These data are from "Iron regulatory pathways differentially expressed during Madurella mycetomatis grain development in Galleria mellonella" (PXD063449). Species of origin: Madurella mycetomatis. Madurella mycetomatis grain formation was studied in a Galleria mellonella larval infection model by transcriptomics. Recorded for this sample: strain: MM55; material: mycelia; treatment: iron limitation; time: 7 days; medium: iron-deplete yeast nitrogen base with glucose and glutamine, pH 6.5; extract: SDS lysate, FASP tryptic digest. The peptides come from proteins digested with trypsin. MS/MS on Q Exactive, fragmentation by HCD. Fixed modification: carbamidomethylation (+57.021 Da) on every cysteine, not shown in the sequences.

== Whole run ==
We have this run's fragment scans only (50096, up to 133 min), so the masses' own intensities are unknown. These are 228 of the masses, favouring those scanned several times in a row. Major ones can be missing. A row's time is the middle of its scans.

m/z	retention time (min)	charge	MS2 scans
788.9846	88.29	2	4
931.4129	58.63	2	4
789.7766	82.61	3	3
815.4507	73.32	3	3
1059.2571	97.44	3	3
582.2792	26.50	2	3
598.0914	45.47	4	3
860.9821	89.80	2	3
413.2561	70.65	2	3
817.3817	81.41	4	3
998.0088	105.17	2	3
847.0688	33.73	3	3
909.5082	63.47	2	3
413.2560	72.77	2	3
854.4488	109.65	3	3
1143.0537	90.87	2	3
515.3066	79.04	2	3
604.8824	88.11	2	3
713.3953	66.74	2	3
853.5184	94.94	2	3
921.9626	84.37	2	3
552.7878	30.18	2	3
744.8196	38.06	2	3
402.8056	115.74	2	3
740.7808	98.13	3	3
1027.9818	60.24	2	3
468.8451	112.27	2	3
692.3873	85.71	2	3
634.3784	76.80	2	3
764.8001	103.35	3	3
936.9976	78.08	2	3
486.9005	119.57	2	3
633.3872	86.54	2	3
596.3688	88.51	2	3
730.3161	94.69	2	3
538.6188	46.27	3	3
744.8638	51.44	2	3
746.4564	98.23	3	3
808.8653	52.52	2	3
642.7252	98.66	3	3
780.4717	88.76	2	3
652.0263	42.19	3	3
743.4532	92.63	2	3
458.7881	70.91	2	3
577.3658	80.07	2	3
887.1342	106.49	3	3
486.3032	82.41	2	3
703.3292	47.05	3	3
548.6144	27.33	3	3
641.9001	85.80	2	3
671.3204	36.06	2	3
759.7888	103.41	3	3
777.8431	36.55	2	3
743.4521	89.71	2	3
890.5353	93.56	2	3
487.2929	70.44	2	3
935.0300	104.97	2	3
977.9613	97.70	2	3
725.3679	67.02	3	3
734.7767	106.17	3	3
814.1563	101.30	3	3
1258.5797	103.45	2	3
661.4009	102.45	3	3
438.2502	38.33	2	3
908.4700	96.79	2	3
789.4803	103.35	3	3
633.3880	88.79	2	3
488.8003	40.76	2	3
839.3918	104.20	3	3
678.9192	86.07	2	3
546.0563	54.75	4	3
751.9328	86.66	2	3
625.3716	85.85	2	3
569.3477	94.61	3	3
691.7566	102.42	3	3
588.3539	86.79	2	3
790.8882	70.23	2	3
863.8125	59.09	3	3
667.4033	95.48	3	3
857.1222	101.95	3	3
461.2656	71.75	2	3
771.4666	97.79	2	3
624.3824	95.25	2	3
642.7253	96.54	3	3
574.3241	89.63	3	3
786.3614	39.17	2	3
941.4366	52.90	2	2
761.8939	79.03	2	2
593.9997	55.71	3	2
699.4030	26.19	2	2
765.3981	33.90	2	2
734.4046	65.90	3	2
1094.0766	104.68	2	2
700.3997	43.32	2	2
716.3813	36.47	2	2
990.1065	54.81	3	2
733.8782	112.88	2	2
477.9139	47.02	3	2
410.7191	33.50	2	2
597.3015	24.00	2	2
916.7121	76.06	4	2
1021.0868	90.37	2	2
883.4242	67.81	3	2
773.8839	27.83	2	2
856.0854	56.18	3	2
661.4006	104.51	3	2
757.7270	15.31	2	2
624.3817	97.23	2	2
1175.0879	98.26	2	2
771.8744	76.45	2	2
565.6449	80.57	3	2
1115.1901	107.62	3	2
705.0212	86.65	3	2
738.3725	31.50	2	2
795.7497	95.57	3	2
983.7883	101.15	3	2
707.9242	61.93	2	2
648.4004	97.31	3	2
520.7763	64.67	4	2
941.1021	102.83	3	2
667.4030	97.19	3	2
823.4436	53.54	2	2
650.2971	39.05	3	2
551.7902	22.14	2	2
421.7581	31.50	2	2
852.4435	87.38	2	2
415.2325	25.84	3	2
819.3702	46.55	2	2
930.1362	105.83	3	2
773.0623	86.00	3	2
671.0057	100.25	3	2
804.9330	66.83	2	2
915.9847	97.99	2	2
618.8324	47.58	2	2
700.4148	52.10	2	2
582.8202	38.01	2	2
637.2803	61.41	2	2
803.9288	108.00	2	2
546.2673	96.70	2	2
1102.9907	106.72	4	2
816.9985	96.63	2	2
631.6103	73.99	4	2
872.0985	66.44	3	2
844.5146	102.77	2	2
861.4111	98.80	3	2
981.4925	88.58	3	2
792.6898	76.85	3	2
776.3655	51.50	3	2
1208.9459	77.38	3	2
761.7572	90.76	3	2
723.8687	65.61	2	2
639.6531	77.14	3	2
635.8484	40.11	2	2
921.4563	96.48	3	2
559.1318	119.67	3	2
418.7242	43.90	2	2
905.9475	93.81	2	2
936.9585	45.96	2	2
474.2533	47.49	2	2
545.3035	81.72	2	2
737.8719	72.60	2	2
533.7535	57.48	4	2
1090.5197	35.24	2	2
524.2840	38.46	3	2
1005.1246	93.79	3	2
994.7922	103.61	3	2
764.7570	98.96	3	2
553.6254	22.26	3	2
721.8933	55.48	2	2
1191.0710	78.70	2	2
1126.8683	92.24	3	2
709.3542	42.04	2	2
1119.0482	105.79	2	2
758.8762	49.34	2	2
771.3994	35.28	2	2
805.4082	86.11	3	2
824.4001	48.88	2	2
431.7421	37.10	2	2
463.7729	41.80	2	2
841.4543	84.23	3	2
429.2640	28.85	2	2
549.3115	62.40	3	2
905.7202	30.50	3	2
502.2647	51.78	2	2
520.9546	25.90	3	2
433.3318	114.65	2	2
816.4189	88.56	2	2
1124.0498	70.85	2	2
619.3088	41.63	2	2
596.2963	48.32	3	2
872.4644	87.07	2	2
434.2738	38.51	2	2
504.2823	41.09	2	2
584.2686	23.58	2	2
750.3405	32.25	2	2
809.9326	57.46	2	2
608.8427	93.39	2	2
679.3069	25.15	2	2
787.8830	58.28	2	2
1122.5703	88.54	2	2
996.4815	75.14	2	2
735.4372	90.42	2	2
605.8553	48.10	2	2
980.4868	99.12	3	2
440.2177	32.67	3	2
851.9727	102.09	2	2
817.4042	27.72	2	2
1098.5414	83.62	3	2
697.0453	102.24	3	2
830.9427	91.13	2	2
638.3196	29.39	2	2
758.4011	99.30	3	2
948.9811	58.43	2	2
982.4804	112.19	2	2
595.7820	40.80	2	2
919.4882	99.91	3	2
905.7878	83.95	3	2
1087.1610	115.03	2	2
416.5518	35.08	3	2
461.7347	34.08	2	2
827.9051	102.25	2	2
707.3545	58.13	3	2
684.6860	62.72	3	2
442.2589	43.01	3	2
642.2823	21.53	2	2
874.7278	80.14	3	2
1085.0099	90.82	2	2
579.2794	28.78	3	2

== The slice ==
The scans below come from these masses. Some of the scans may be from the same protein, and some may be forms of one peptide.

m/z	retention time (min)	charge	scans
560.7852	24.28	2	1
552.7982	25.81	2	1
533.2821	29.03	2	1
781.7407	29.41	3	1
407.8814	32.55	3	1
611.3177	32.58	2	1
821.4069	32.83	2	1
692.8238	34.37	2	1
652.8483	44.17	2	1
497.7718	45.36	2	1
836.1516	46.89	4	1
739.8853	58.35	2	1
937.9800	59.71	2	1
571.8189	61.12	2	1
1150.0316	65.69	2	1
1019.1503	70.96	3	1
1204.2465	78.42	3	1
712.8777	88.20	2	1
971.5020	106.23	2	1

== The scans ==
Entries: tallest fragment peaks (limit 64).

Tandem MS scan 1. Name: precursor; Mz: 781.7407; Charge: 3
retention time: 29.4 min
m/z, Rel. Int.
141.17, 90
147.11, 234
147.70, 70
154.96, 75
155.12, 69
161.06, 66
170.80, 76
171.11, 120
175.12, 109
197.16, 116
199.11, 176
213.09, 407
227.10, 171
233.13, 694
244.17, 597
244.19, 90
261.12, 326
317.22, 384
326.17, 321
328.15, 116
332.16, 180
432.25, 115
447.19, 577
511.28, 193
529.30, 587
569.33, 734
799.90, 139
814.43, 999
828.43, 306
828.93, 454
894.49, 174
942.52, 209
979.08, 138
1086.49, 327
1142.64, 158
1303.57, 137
Peak labels:
- y_1, 147.11
- y_3, 317.22
- y_4, 432.25
- y_5, 529.30
- y_8, 814.43
- y_9, 942.52
- y_11, 1142.64
- y_16++, 828.43
- internal PET, 328.15
- internal PYA, 332.16
- internal PYAD, 447.19
- y_16++ iso1, 828.93
Best hit: KIPYADPETGETVKPTSPN[Deamidated]GIK, probability 0.90

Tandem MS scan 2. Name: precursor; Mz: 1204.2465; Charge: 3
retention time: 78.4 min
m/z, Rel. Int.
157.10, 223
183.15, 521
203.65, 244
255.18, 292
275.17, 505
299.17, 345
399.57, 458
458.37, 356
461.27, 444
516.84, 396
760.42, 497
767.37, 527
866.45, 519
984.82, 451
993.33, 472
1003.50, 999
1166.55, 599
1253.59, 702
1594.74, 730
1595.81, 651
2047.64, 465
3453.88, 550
Peak labels:
- y_3, 275.17
- y_5, 461.27
- y_8, 760.42
- y_11, 1003.50
- y_12, 1166.55
- y_13, 1253.59
- y_16, 1594.74
- b_8-H2O, 767.37
- b_9-H2O, 866.45
- internal GV, 157.10
Best hit: WVQAAGATVVSEGSDSGVEVSPLMSYGGEGLESVAGK, probability 0.60

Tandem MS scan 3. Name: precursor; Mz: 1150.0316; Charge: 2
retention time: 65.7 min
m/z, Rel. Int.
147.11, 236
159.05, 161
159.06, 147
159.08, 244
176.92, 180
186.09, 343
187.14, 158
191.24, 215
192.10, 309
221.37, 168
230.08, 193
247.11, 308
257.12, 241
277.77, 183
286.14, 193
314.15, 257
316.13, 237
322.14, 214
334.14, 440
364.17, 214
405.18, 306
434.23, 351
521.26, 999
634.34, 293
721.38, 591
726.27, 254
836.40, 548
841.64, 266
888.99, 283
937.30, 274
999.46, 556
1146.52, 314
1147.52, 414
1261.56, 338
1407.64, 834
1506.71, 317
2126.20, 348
Peak labels:
- y_1, 147.11
- y_4, 434.23
- y_5, 521.26
- y_6, 634.34
- y_7, 721.38
- y_8, 836.40
- y_9, 999.46
- y_10, 1146.52
- y_12, 1407.64
- y_13, 1506.71
- b_2-H2O, 247.11
- b_3-H2O, 334.14
- b_4-H2O, 405.18
- internal SA, 159.08
- internal GQ, 186.09
- internal AGQ, 257.12
- internal QGQ, 314.15
- y_10 iso1, 1147.52
Best hit: YTSAGQGQVFNFYDSLSSAEK, probability 0.99

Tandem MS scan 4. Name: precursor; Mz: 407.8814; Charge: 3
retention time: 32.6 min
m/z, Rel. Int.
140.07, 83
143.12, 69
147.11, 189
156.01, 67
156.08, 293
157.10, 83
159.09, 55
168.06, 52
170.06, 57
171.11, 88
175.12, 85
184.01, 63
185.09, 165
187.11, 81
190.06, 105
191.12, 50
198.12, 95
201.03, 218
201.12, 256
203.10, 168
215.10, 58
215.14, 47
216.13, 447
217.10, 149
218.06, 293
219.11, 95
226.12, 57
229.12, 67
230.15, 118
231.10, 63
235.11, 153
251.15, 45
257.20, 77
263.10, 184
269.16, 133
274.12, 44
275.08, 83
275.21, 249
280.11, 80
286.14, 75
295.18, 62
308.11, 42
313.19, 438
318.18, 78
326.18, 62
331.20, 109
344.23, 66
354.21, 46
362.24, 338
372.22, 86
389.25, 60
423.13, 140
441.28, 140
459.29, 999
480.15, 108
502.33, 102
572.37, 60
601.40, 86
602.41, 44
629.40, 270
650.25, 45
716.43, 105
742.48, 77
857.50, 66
Peak labels:
- y_1, 147.11
- y_2, 275.21
- y_3, 362.24
- y_4, 459.29
- y_4++, 230.15
- y_5, 572.37
- y_6, 629.40
- y_7, 742.48
- y_8, 857.50
- b_2, 218.06
- b_4, 480.15
- b_6, 650.25
- y_2-H2O, 257.20
- y_3-H2O, 344.23
- y_4-H2O, 441.28
- a_2, 190.06
- internal DIG, 286.14
- internal PSK-H2O, 295.18
- internal PSK, 313.19
- internal CFD, 423.13
Best hit: GCFDIGLPSKK, probability 0.99

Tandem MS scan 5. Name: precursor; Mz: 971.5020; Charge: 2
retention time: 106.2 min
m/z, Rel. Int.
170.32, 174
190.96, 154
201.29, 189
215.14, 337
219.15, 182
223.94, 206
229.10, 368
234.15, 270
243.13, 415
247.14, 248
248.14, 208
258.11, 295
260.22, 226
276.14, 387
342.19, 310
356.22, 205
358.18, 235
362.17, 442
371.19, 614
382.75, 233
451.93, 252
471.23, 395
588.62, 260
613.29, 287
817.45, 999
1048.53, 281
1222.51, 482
Peak labels:
- y_2, 234.15
- y_7, 817.45
- b_2, 243.13
- b_3, 371.19
- a_2, 215.14
- internal PML, 342.19
- internal LEL, 356.22
- internal VFD, 362.17
- internal PMLE, 471.23
Best hit: LEQFVFDVFPMLELSK, probability 0.90

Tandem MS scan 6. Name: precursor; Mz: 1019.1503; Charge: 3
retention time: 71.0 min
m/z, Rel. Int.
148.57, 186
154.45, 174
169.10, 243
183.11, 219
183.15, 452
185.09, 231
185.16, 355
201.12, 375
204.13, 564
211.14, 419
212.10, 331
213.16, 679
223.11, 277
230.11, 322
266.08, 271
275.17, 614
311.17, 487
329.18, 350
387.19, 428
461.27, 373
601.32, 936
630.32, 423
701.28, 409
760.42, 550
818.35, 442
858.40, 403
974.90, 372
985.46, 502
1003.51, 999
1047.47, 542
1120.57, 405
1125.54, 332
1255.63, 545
Peak labels:
- y_2, 204.13
- y_3, 275.17
- y_5, 461.27
- y_8, 760.42
- y_11, 1003.51
- b_3, 230.11
- b_4, 329.18
- b_12, 1047.47
- y_23-H2O++, 1125.54
- b_3-H2O, 212.10
- b_4-H2O, 311.17
- internal GLES, 387.19
Best hit: GATVVSEGSDSGVEVSPLMSYGGEGLESVAGK, probability 0.90

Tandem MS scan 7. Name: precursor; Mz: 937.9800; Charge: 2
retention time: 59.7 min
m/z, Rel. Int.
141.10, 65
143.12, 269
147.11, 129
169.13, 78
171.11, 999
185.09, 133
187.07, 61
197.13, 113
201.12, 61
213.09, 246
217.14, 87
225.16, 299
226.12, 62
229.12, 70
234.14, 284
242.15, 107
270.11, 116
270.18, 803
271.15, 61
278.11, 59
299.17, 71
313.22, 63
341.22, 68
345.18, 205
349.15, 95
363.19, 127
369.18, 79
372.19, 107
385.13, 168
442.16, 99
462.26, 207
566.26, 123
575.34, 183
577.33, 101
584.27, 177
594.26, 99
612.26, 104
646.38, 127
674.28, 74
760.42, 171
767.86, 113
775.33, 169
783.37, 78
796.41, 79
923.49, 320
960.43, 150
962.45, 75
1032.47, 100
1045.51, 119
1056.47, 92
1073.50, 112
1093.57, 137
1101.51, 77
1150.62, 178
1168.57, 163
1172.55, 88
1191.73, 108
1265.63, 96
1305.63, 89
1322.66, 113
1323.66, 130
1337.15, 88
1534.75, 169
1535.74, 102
Peak labels:
- y_1, 147.11
- y_2, 234.14
- y_3, 363.19
- y_4, 462.26
- y_5, 575.34
- y_6, 646.38
- y_7, 760.42
- y_8, 923.49
- y_10, 1093.57
- y_11, 1150.62
- y_12, 1265.63
- y_13, 1322.66
- y_15, 1534.75
- y_15++, 767.86
- b_2, 171.11
- b_3, 270.18
- b_4, 341.22
- y_3-H2O, 345.18
- y_13-NH3, 1305.63
- a_2, 143.12
- a_4, 313.22
- internal PD-CO, 185.09
- internal VE-CO, 201.12
- internal PD, 213.09
- internal VE, 229.12
- internal AVA, 242.15
- internal PDG, 270.11
- internal YN, 278.11
- internal NAL, 299.17
- internal YNA, 349.15
- internal PDGN[Deamidated], 385.13
- internal PDGN[Deamidated]G, 442.16
- y_13 iso1, 1323.66
Best hit: VAVAPDGN[Deamidated]GGIYNALVESK, probability 0.98

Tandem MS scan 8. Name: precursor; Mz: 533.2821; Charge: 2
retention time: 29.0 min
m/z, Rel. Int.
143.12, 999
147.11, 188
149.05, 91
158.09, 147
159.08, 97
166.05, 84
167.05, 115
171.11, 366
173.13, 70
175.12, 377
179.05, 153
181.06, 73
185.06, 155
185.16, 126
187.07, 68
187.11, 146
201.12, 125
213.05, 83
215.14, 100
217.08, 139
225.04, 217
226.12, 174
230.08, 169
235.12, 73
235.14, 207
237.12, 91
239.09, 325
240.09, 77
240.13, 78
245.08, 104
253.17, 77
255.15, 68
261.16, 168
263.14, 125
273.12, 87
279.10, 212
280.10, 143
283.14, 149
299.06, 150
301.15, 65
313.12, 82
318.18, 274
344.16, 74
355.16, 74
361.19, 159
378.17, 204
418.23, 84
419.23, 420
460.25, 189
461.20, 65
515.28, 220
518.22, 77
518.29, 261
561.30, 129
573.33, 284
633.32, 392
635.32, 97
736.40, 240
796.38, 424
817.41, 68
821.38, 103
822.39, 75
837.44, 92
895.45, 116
Peak labels:
- y_1, 147.11
- y_2, 261.16
- y_3, 318.18
- y_4, 419.23
- y_5, 518.29
- y_6, 633.32
- y_7, 796.38
- y_8, 895.45
- b_2, 171.11
- y_3-NH3, 301.15
- a_2, 143.12
- internal TGN, 273.12
- internal VYD, 378.17
Best hit: GIVYDVTGNK, probability 0.99
Probably co-isolated: DNTYLVGER/2 at m/z 533.76, with y_1 175.12, b_2 230.08, y_3 361.19, y_4 460.25, y_5 573.33, y_6 736.40

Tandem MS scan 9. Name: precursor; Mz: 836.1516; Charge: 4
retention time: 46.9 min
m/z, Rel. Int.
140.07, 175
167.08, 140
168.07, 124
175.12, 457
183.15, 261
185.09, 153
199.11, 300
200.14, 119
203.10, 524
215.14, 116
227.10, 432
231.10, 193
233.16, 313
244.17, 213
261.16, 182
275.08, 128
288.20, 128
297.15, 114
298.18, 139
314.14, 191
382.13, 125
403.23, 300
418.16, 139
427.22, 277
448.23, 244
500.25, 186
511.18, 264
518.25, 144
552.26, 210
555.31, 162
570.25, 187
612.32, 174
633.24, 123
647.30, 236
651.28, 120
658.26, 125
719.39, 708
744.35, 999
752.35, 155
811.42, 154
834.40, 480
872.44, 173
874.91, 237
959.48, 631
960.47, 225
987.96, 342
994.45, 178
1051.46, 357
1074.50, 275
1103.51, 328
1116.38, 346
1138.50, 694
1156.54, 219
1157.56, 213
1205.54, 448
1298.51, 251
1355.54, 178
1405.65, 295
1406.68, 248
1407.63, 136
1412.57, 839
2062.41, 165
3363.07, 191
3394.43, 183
Peak labels:
- y_1, 175.12
- y_3, 403.23
- y_4, 518.25
- y_5, 647.30
- y_6, 744.35
- y_7, 872.44
- y_8, 959.48
- y_9, 1074.50
- y_10, 1205.54
- y_12, 1405.65
- y_16++, 874.91
- y_18++, 987.96
- b_2, 231.10
- b_12, 1156.54
- y_4-H2O, 500.25
- a_2, 203.10
- internal PSL, 298.18
- internal PES, 314.14
- internal PSLE, 427.22
- internal PESANA, 570.25
Best hit: TEDGGAAKPSLEPLPESANASIMDSKPEDIDR at M+1, probability 0.90

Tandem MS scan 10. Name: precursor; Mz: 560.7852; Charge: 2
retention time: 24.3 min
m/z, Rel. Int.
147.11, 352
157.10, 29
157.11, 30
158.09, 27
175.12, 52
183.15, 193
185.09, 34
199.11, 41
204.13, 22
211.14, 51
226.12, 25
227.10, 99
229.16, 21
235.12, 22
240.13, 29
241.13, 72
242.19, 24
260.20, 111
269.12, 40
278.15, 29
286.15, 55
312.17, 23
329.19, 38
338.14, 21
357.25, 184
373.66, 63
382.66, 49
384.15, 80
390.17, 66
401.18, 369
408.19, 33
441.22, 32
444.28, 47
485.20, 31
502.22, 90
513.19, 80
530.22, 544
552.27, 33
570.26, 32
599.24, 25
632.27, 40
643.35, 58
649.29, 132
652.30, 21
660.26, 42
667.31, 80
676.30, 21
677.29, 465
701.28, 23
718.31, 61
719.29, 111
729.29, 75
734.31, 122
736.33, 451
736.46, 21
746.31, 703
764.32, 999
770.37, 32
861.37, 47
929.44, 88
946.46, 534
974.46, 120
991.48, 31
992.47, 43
Peak labels:
- y_1, 147.11
- y_2, 260.20
- y_3, 357.25
- y_4, 444.28
- b_2, 286.15
- b_3, 401.18
- b_4, 530.22
- b_5, 677.29
- b_6, 764.32
- b_6++, 382.66
- b_7, 861.37
- b_8, 974.46
- y_2-H2O, 242.19
- b_2-NH3, 269.12
- b_3-NH3, 384.15
- b_4-NH3, 513.19
- b_5-NH3, 660.26
- b_6-H2O, 746.31
- b_6-H2O++, 373.66
- a_4, 502.22
- a_5, 649.29
- a_6, 736.33
- a_8, 946.46
- precursor-NH3++, 552.27
- internal SP-CO, 157.10
- internal PL-CO, 183.15
- internal SP, 185.09
- internal PL, 211.14
Best hit: REDEFSPLK, probability 0.99

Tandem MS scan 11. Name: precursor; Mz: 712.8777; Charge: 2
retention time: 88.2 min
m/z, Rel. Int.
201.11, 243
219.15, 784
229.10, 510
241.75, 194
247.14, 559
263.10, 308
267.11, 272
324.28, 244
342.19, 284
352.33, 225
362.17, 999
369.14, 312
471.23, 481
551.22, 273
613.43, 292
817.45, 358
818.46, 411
Peak labels:
- y_7, 817.45
- b_2, 247.14
- b_3, 362.17
- a_2, 219.15
- internal PM-CO, 201.11
- internal PM, 229.10
- internal FD, 263.10
- internal PML, 342.19
- internal PMLE, 471.23
Best hit: VFDVFPMLELSK, probability 0.60

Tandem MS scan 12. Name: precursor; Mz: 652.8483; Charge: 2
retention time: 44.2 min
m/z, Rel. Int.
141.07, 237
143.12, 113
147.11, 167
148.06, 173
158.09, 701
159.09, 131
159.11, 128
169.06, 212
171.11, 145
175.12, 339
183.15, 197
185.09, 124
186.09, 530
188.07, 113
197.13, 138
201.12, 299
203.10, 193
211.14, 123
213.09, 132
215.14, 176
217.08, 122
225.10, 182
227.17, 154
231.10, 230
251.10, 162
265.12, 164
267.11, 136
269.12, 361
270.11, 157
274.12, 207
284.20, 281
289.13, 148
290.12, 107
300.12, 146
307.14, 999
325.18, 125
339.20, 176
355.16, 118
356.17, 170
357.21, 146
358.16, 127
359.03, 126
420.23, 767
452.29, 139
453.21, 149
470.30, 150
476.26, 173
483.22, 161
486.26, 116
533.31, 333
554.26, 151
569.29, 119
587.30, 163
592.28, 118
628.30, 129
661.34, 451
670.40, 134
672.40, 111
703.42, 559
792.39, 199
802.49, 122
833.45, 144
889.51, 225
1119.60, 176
Peak labels:
- y_1, 147.11
- y_2, 307.14
- y_3, 420.23
- y_4, 533.31
- y_6, 703.42
- y_7, 802.49
- y_8, 889.51
- y_10, 1119.60
- b_2, 186.09
- y_2-H2O, 289.13
- y_2-NH3, 290.12
- b_2-NH3, 169.06
- b_3-H2O, 269.12
- b_3-NH3, 270.11
- a_2, 158.09
- internal GL-CO, 143.12
- internal GL, 171.11
- internal TE-CO, 203.10
- internal TE-H2O, 213.09
- internal ES, 217.08
- internal LI, 227.17
- internal TE, 231.10
- internal LC, 274.12
- internal GLI, 284.20
- internal SVGL, 357.21
Best hit: NATESVGLILCK, probability 0.99

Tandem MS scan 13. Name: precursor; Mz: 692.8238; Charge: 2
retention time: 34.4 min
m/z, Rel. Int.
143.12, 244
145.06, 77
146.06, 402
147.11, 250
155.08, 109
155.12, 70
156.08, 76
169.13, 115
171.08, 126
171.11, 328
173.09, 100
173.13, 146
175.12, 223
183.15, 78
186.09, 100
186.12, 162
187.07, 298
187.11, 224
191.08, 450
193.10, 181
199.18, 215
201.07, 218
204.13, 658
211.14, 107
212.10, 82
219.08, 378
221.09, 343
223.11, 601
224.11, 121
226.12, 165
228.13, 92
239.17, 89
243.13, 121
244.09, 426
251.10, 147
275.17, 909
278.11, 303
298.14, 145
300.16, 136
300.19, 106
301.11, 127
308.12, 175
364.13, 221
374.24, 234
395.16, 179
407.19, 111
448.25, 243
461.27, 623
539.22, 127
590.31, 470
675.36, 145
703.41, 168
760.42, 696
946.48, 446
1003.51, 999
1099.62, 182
Relative to scan 6, this peptide measures about 1670.80 Da lighter. Recurring here: that scan's y_2, y_3, y_5, y_8 and y_11.
Peak labels:
- y_1, 147.11
- y_2, 204.13
- y_3, 275.17
- y_4, 374.24
- y_5, 461.27
- y_6, 590.31
- y_7, 703.41
- y_8, 760.42
- y_10, 946.48
- y_11, 1003.51
- b_2, 219.08
- y_2-H2O, 186.12
- y_2-NH3, 187.11
- b_2-H2O, 201.07
- b_3-H2O, 364.13
- a_2, 191.08
- internal GL-CO, 143.12
- internal GL, 171.11
- internal GE, 187.07
- internal YG-CO, 193.10
- internal YG, 221.09
- internal SY-CO, 223.11
- internal VAG, 228.13
- internal LE, 243.13
- internal GGE, 244.09
- internal SY, 251.10
- internal YGG, 278.11
- internal EGL, 300.16
- internal GGEG, 301.11
- internal SYG, 308.12
Best hit: MSYGGEGLESVAGK, probability 0.99

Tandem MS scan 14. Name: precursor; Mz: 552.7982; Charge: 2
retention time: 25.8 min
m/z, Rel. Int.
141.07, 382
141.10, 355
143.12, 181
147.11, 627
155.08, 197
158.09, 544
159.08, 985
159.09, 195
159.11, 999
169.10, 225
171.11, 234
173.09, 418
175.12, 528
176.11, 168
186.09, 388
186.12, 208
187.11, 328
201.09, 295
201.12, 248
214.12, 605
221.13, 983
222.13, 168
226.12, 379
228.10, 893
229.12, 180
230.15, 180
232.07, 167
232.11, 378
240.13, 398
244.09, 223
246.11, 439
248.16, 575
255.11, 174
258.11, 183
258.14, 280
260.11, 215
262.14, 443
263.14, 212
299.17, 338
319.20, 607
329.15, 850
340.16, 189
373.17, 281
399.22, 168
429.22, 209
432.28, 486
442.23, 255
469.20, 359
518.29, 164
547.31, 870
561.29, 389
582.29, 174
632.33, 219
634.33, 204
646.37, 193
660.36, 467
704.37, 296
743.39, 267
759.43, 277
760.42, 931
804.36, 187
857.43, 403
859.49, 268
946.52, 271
Peak labels:
- y_1, 147.11
- y_2, 248.16
- y_3, 319.20
- y_4, 432.28
- y_5, 547.31
- y_6, 646.37
- y_7, 760.42
- y_8, 859.49
- y_9, 946.52
- b_2, 159.08
- b_3, 246.11
- b_9, 857.43
- y_2-H2O, 230.15
- y_7-NH3, 743.39
- b_2-H2O, 141.07
- b_3-H2O, 228.10
- internal ASV-H2O, 240.13
- internal ASV, 258.14
- internal NVD, 329.15
- internal VDIA, 399.22
- internal NVDI, 442.23
Best hit: SASVNVDIATK, probability 0.99

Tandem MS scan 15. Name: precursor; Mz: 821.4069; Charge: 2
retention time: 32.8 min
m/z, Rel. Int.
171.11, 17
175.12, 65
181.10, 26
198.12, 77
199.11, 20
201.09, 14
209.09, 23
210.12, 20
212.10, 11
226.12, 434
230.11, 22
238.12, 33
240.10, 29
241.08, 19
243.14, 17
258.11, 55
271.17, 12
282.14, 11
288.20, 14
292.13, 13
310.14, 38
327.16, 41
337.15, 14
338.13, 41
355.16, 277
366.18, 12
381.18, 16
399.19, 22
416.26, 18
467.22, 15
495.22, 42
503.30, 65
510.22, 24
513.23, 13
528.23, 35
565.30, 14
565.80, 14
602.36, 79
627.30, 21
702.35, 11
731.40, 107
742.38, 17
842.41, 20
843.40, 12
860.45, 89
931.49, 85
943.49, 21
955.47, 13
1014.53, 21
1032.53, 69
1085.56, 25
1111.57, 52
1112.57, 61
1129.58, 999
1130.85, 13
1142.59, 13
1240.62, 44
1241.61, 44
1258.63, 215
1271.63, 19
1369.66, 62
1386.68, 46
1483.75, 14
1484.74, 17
Peak labels:
- y_1, 175.12
- y_2, 288.20
- y_3, 416.26
- y_4, 503.30
- y_5, 602.36
- y_6, 731.40
- y_7, 860.45
- y_8, 931.49
- y_9, 1032.53
- y_10, 1129.58
- y_10++, 565.30
- y_11, 1258.63
- y_12, 1386.68
- y_13, 1483.75
- y_13++, 742.38
- b_5, 513.23
- y_2-NH3, 271.17
- y_9-H2O, 1014.53
- y_10-H2O, 1111.57
- y_10-NH3, 1112.57
- y_11-H2O, 1240.62
- y_11-NH3, 1241.61
- y_12-NH3, 1369.66
- b_3-H2O, 238.12
- b_4-H2O, 366.18
- b_5-H2O, 495.22
- internal TP-CO, 171.11
- internal TP-H2O, 181.10
- internal PQ-CO, 198.12
- internal TP, 199.11
- internal AE, 201.09
- internal PQ, 226.12
- internal QE-CO, 230.11
- internal QE-H2O, 240.10
- internal QE, 258.11
- internal TPQ, 327.16
- internal PQE-H2O, 337.15
- internal PQE, 355.16
- internal EPTA, 399.19
- internal PTAEE, 528.23
- internal PTAEEV, 627.30
- y_10++ iso1, 565.80
- y_13 iso1, 1484.74
Best hit: GTPQEPTAEEVSQLR, probability 0.99

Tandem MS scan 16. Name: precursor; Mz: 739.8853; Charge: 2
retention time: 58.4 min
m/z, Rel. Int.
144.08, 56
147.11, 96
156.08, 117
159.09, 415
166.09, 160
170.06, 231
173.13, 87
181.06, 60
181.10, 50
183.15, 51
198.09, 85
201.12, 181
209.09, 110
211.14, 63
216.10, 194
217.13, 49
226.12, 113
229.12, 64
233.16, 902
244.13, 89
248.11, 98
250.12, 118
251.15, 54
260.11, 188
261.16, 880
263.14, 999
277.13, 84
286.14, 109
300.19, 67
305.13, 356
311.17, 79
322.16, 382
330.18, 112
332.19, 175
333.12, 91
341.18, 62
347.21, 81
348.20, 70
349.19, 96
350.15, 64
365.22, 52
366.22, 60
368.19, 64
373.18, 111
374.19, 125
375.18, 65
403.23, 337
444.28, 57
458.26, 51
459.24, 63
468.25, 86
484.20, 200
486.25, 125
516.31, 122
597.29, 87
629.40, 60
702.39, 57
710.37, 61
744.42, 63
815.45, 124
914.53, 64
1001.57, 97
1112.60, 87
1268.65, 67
Peak labels:
- y_1, 147.11
- y_2, 261.16
- y_3, 332.19
- y_4, 403.23
- y_5, 516.31
- y_6, 629.40
- y_7, 744.42
- y_9, 914.53
- y_10, 1001.57
- b_2, 350.15
- y_2-NH3, 244.13
- y_11-NH3, 1112.60
- a_2, 322.16
- internal GLD, 286.14
- imm(W), 159.09
Best hit: WYQSGLDLIAANK, probability 0.99

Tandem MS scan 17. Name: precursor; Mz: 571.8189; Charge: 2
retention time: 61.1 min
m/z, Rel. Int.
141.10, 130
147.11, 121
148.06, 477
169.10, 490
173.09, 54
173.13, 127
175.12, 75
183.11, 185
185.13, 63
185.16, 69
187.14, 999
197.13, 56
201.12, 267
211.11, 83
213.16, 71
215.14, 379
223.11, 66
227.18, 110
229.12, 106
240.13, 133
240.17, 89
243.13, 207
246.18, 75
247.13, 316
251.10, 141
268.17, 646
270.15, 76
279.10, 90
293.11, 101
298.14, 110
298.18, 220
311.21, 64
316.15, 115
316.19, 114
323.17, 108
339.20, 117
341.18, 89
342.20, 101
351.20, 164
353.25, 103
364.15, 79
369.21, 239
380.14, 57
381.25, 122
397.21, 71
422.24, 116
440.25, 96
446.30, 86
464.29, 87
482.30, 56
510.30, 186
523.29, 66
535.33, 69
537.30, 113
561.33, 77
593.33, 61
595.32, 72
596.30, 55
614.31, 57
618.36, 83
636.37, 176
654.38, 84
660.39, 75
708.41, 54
Peak labels:
- y_1, 148.06
- y_2, 247.13
- b_2, 215.14
- b_3, 316.19
- b_7, 654.38
- y_2-H2O, 229.12
- b_2-H2O, 197.13
- b_3-H2O, 298.18
- b_4-H2O, 369.21
- b_6-H2O, 537.30
- b_7-H2O, 636.37
- a_2, 187.14
- internal APA, 240.13
- internal PAV, 268.17
- internal TAP, 270.15
- internal APAV, 339.20
- internal TAPA, 341.18
- internal VIE, 342.20
- internal PAVI, 381.25
- internal PAVIE, 510.30
Best hit: TITAPAVIEVE, probability 0.85

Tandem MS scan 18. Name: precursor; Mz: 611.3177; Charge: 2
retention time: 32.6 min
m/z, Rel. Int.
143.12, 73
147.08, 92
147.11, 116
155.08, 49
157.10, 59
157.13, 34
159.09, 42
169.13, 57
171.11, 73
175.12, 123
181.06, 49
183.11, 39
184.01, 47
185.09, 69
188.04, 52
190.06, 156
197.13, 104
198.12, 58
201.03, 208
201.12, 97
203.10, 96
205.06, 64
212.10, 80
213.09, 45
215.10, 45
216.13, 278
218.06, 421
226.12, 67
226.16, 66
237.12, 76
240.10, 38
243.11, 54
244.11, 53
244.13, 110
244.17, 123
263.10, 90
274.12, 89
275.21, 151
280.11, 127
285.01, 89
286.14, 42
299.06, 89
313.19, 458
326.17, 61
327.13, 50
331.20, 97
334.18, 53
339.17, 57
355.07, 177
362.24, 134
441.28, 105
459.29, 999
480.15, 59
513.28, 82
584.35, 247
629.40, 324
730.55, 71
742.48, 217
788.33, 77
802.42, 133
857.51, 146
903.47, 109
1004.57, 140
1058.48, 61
Same neutral mass as scan 4, at another charge and at about the same time. Recurring here: scan 4's b_4, y_1, y_2, y_3, y_4, y_6, y_7 and y_8.
Peak labels:
- y_1, 147.11
- y_2, 275.21
- y_3, 362.24
- y_4, 459.29
- y_6, 629.40
- y_7, 742.48
- y_8, 857.51
- y_9, 1004.57
- b_2, 218.06
- b_4, 480.15
- y_4-H2O, 441.28
- a_2, 190.06
- internal DIG, 286.14
- internal PSK, 313.19
Best hit: GCFDIGLPSKK, probability 0.99

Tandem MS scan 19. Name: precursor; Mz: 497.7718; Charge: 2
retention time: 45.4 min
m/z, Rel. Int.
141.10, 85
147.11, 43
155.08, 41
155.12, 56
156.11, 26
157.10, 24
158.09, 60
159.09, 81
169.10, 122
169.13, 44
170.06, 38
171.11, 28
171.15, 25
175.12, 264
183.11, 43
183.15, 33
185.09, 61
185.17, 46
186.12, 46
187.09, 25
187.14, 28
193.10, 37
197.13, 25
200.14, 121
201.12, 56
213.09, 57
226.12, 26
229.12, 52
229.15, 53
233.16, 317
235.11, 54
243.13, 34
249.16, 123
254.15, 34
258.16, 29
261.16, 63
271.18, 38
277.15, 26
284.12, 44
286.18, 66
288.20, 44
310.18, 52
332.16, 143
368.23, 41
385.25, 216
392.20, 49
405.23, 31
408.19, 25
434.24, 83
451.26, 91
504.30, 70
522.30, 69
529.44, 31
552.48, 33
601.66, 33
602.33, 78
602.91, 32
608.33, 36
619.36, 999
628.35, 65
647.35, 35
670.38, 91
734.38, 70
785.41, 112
Peak labels:
- y_1, 175.12
- y_2, 288.20
- y_3, 451.26
- y_4, 522.30
- y_5, 619.36
- y_5++, 310.18
- y_6, 734.38
- b_2, 261.16
- y_1-NH3, 158.09
- y_2-NH3, 271.18
- y_3-NH3, 434.24
- y_5-NH3, 602.33
- a_2, 233.16
- internal PA-CO, 141.10
- internal PA, 169.10
- internal DP-CO, 185.09
- internal DP, 213.09
- internal AY, 235.11
- internal YI-CO, 249.16
- internal YI, 277.15
- internal DPA, 284.12
- internal PAY, 332.16
Best hit: LFDPAYIR, probability 0.99

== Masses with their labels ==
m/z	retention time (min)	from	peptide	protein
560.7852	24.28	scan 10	REDEFSPLK	UDP-N-acetylglucosamine diphosphorylase (A0A175W8M9)
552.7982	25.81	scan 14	SASVNVDIATK	UDP-N-acetylglucosamine diphosphorylase (A0A175W8M9)
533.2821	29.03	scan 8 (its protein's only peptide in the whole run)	GIVYDVTGNK	Steroid-binding protein 3 (A0A175W6X7) (rests on one peptide)
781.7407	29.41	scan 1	KIPYADPETGETVKPTSPN[Deamidated]GIK	UDP-N-acetylglucosamine diphosphorylase (A0A175W8M9)
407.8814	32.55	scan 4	GCFDIGLPSKK	UDP-N-acetylglucosamine diphosphorylase (A0A175W8M9)
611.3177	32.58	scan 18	GCFDIGLPSKK	UDP-N-acetylglucosamine diphosphorylase (A0A175W8M9)
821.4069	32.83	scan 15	GTPQEPTAEEVSQLR	UDP-N-acetylglucosamine diphosphorylase (A0A175W8M9)
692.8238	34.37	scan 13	MSYGGEGLESVAGK	UDP-N-acetylglucosamine diphosphorylase (A0A175W8M9)
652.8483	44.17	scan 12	NATESVGLILCK	UDP-N-acetylglucosamine diphosphorylase (A0A175W8M9)
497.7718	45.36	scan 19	LFDPAYIR	UDP-N-acetylglucosamine diphosphorylase (A0A175W8M9)
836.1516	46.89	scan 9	TEDGGAAKPSLEPLPESANASIMDSKPEDIDR at M+1	UDP-N-acetylglucosamine diphosphorylase (A0A175W8M9)
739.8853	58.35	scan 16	WYQSGLDLIAANK	UDP-N-acetylglucosamine diphosphorylase (A0A175W8M9)
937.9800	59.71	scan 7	VAVAPDGN[Deamidated]GGIYNALVESK	UDP-N-acetylglucosamine diphosphorylase (A0A175W8M9)
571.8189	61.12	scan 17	TITAPAVIEVE	UDP-N-acetylglucosamine diphosphorylase (A0A175W8M9)
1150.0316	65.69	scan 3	YTSAGQGQVFNFYDSLSSAEK	UDP-N-acetylglucosamine diphosphorylase (A0A175W8M9)
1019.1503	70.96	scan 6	GATVVSEGSDSGVEVSPLMSYGGEGLESVAGK	UDP-N-acetylglucosamine diphosphorylase (A0A175W8M9)
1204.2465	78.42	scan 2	WVQAAGATVVSEGSDSGVEVSPLMSYGGEGLESVAGK (uncertain)	UDP-N-acetylglucosamine diphosphorylase (A0A175W8M9), if the peptide is right
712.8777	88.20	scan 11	VFDVFPMLELSK (uncertain)	UDP-N-acetylglucosamine diphosphorylase (A0A175W8M9), if the peptide is right
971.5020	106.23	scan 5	LEQFVFDVFPMLELSK	UDP-N-acetylglucosamine diphosphorylase (A0A175W8M9)

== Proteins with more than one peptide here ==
- Scans 1, 3, 4, 5, 6, 7, 9, 10, 12, 13, 14, 15, 16, 17, 18 and 19: 15 peptides of UDP-N-acetylglucosamine diphosphorylase (MMYC01_204147, A0A175W8M9). These scans cover residues 14-28, 31-51, 60-67, 79-123, 144-154, 239-257, 291-301, 307-318, 381-418, 426-434 and 463-505 of its 505 residues. Scans 2 and 11 may belong here too.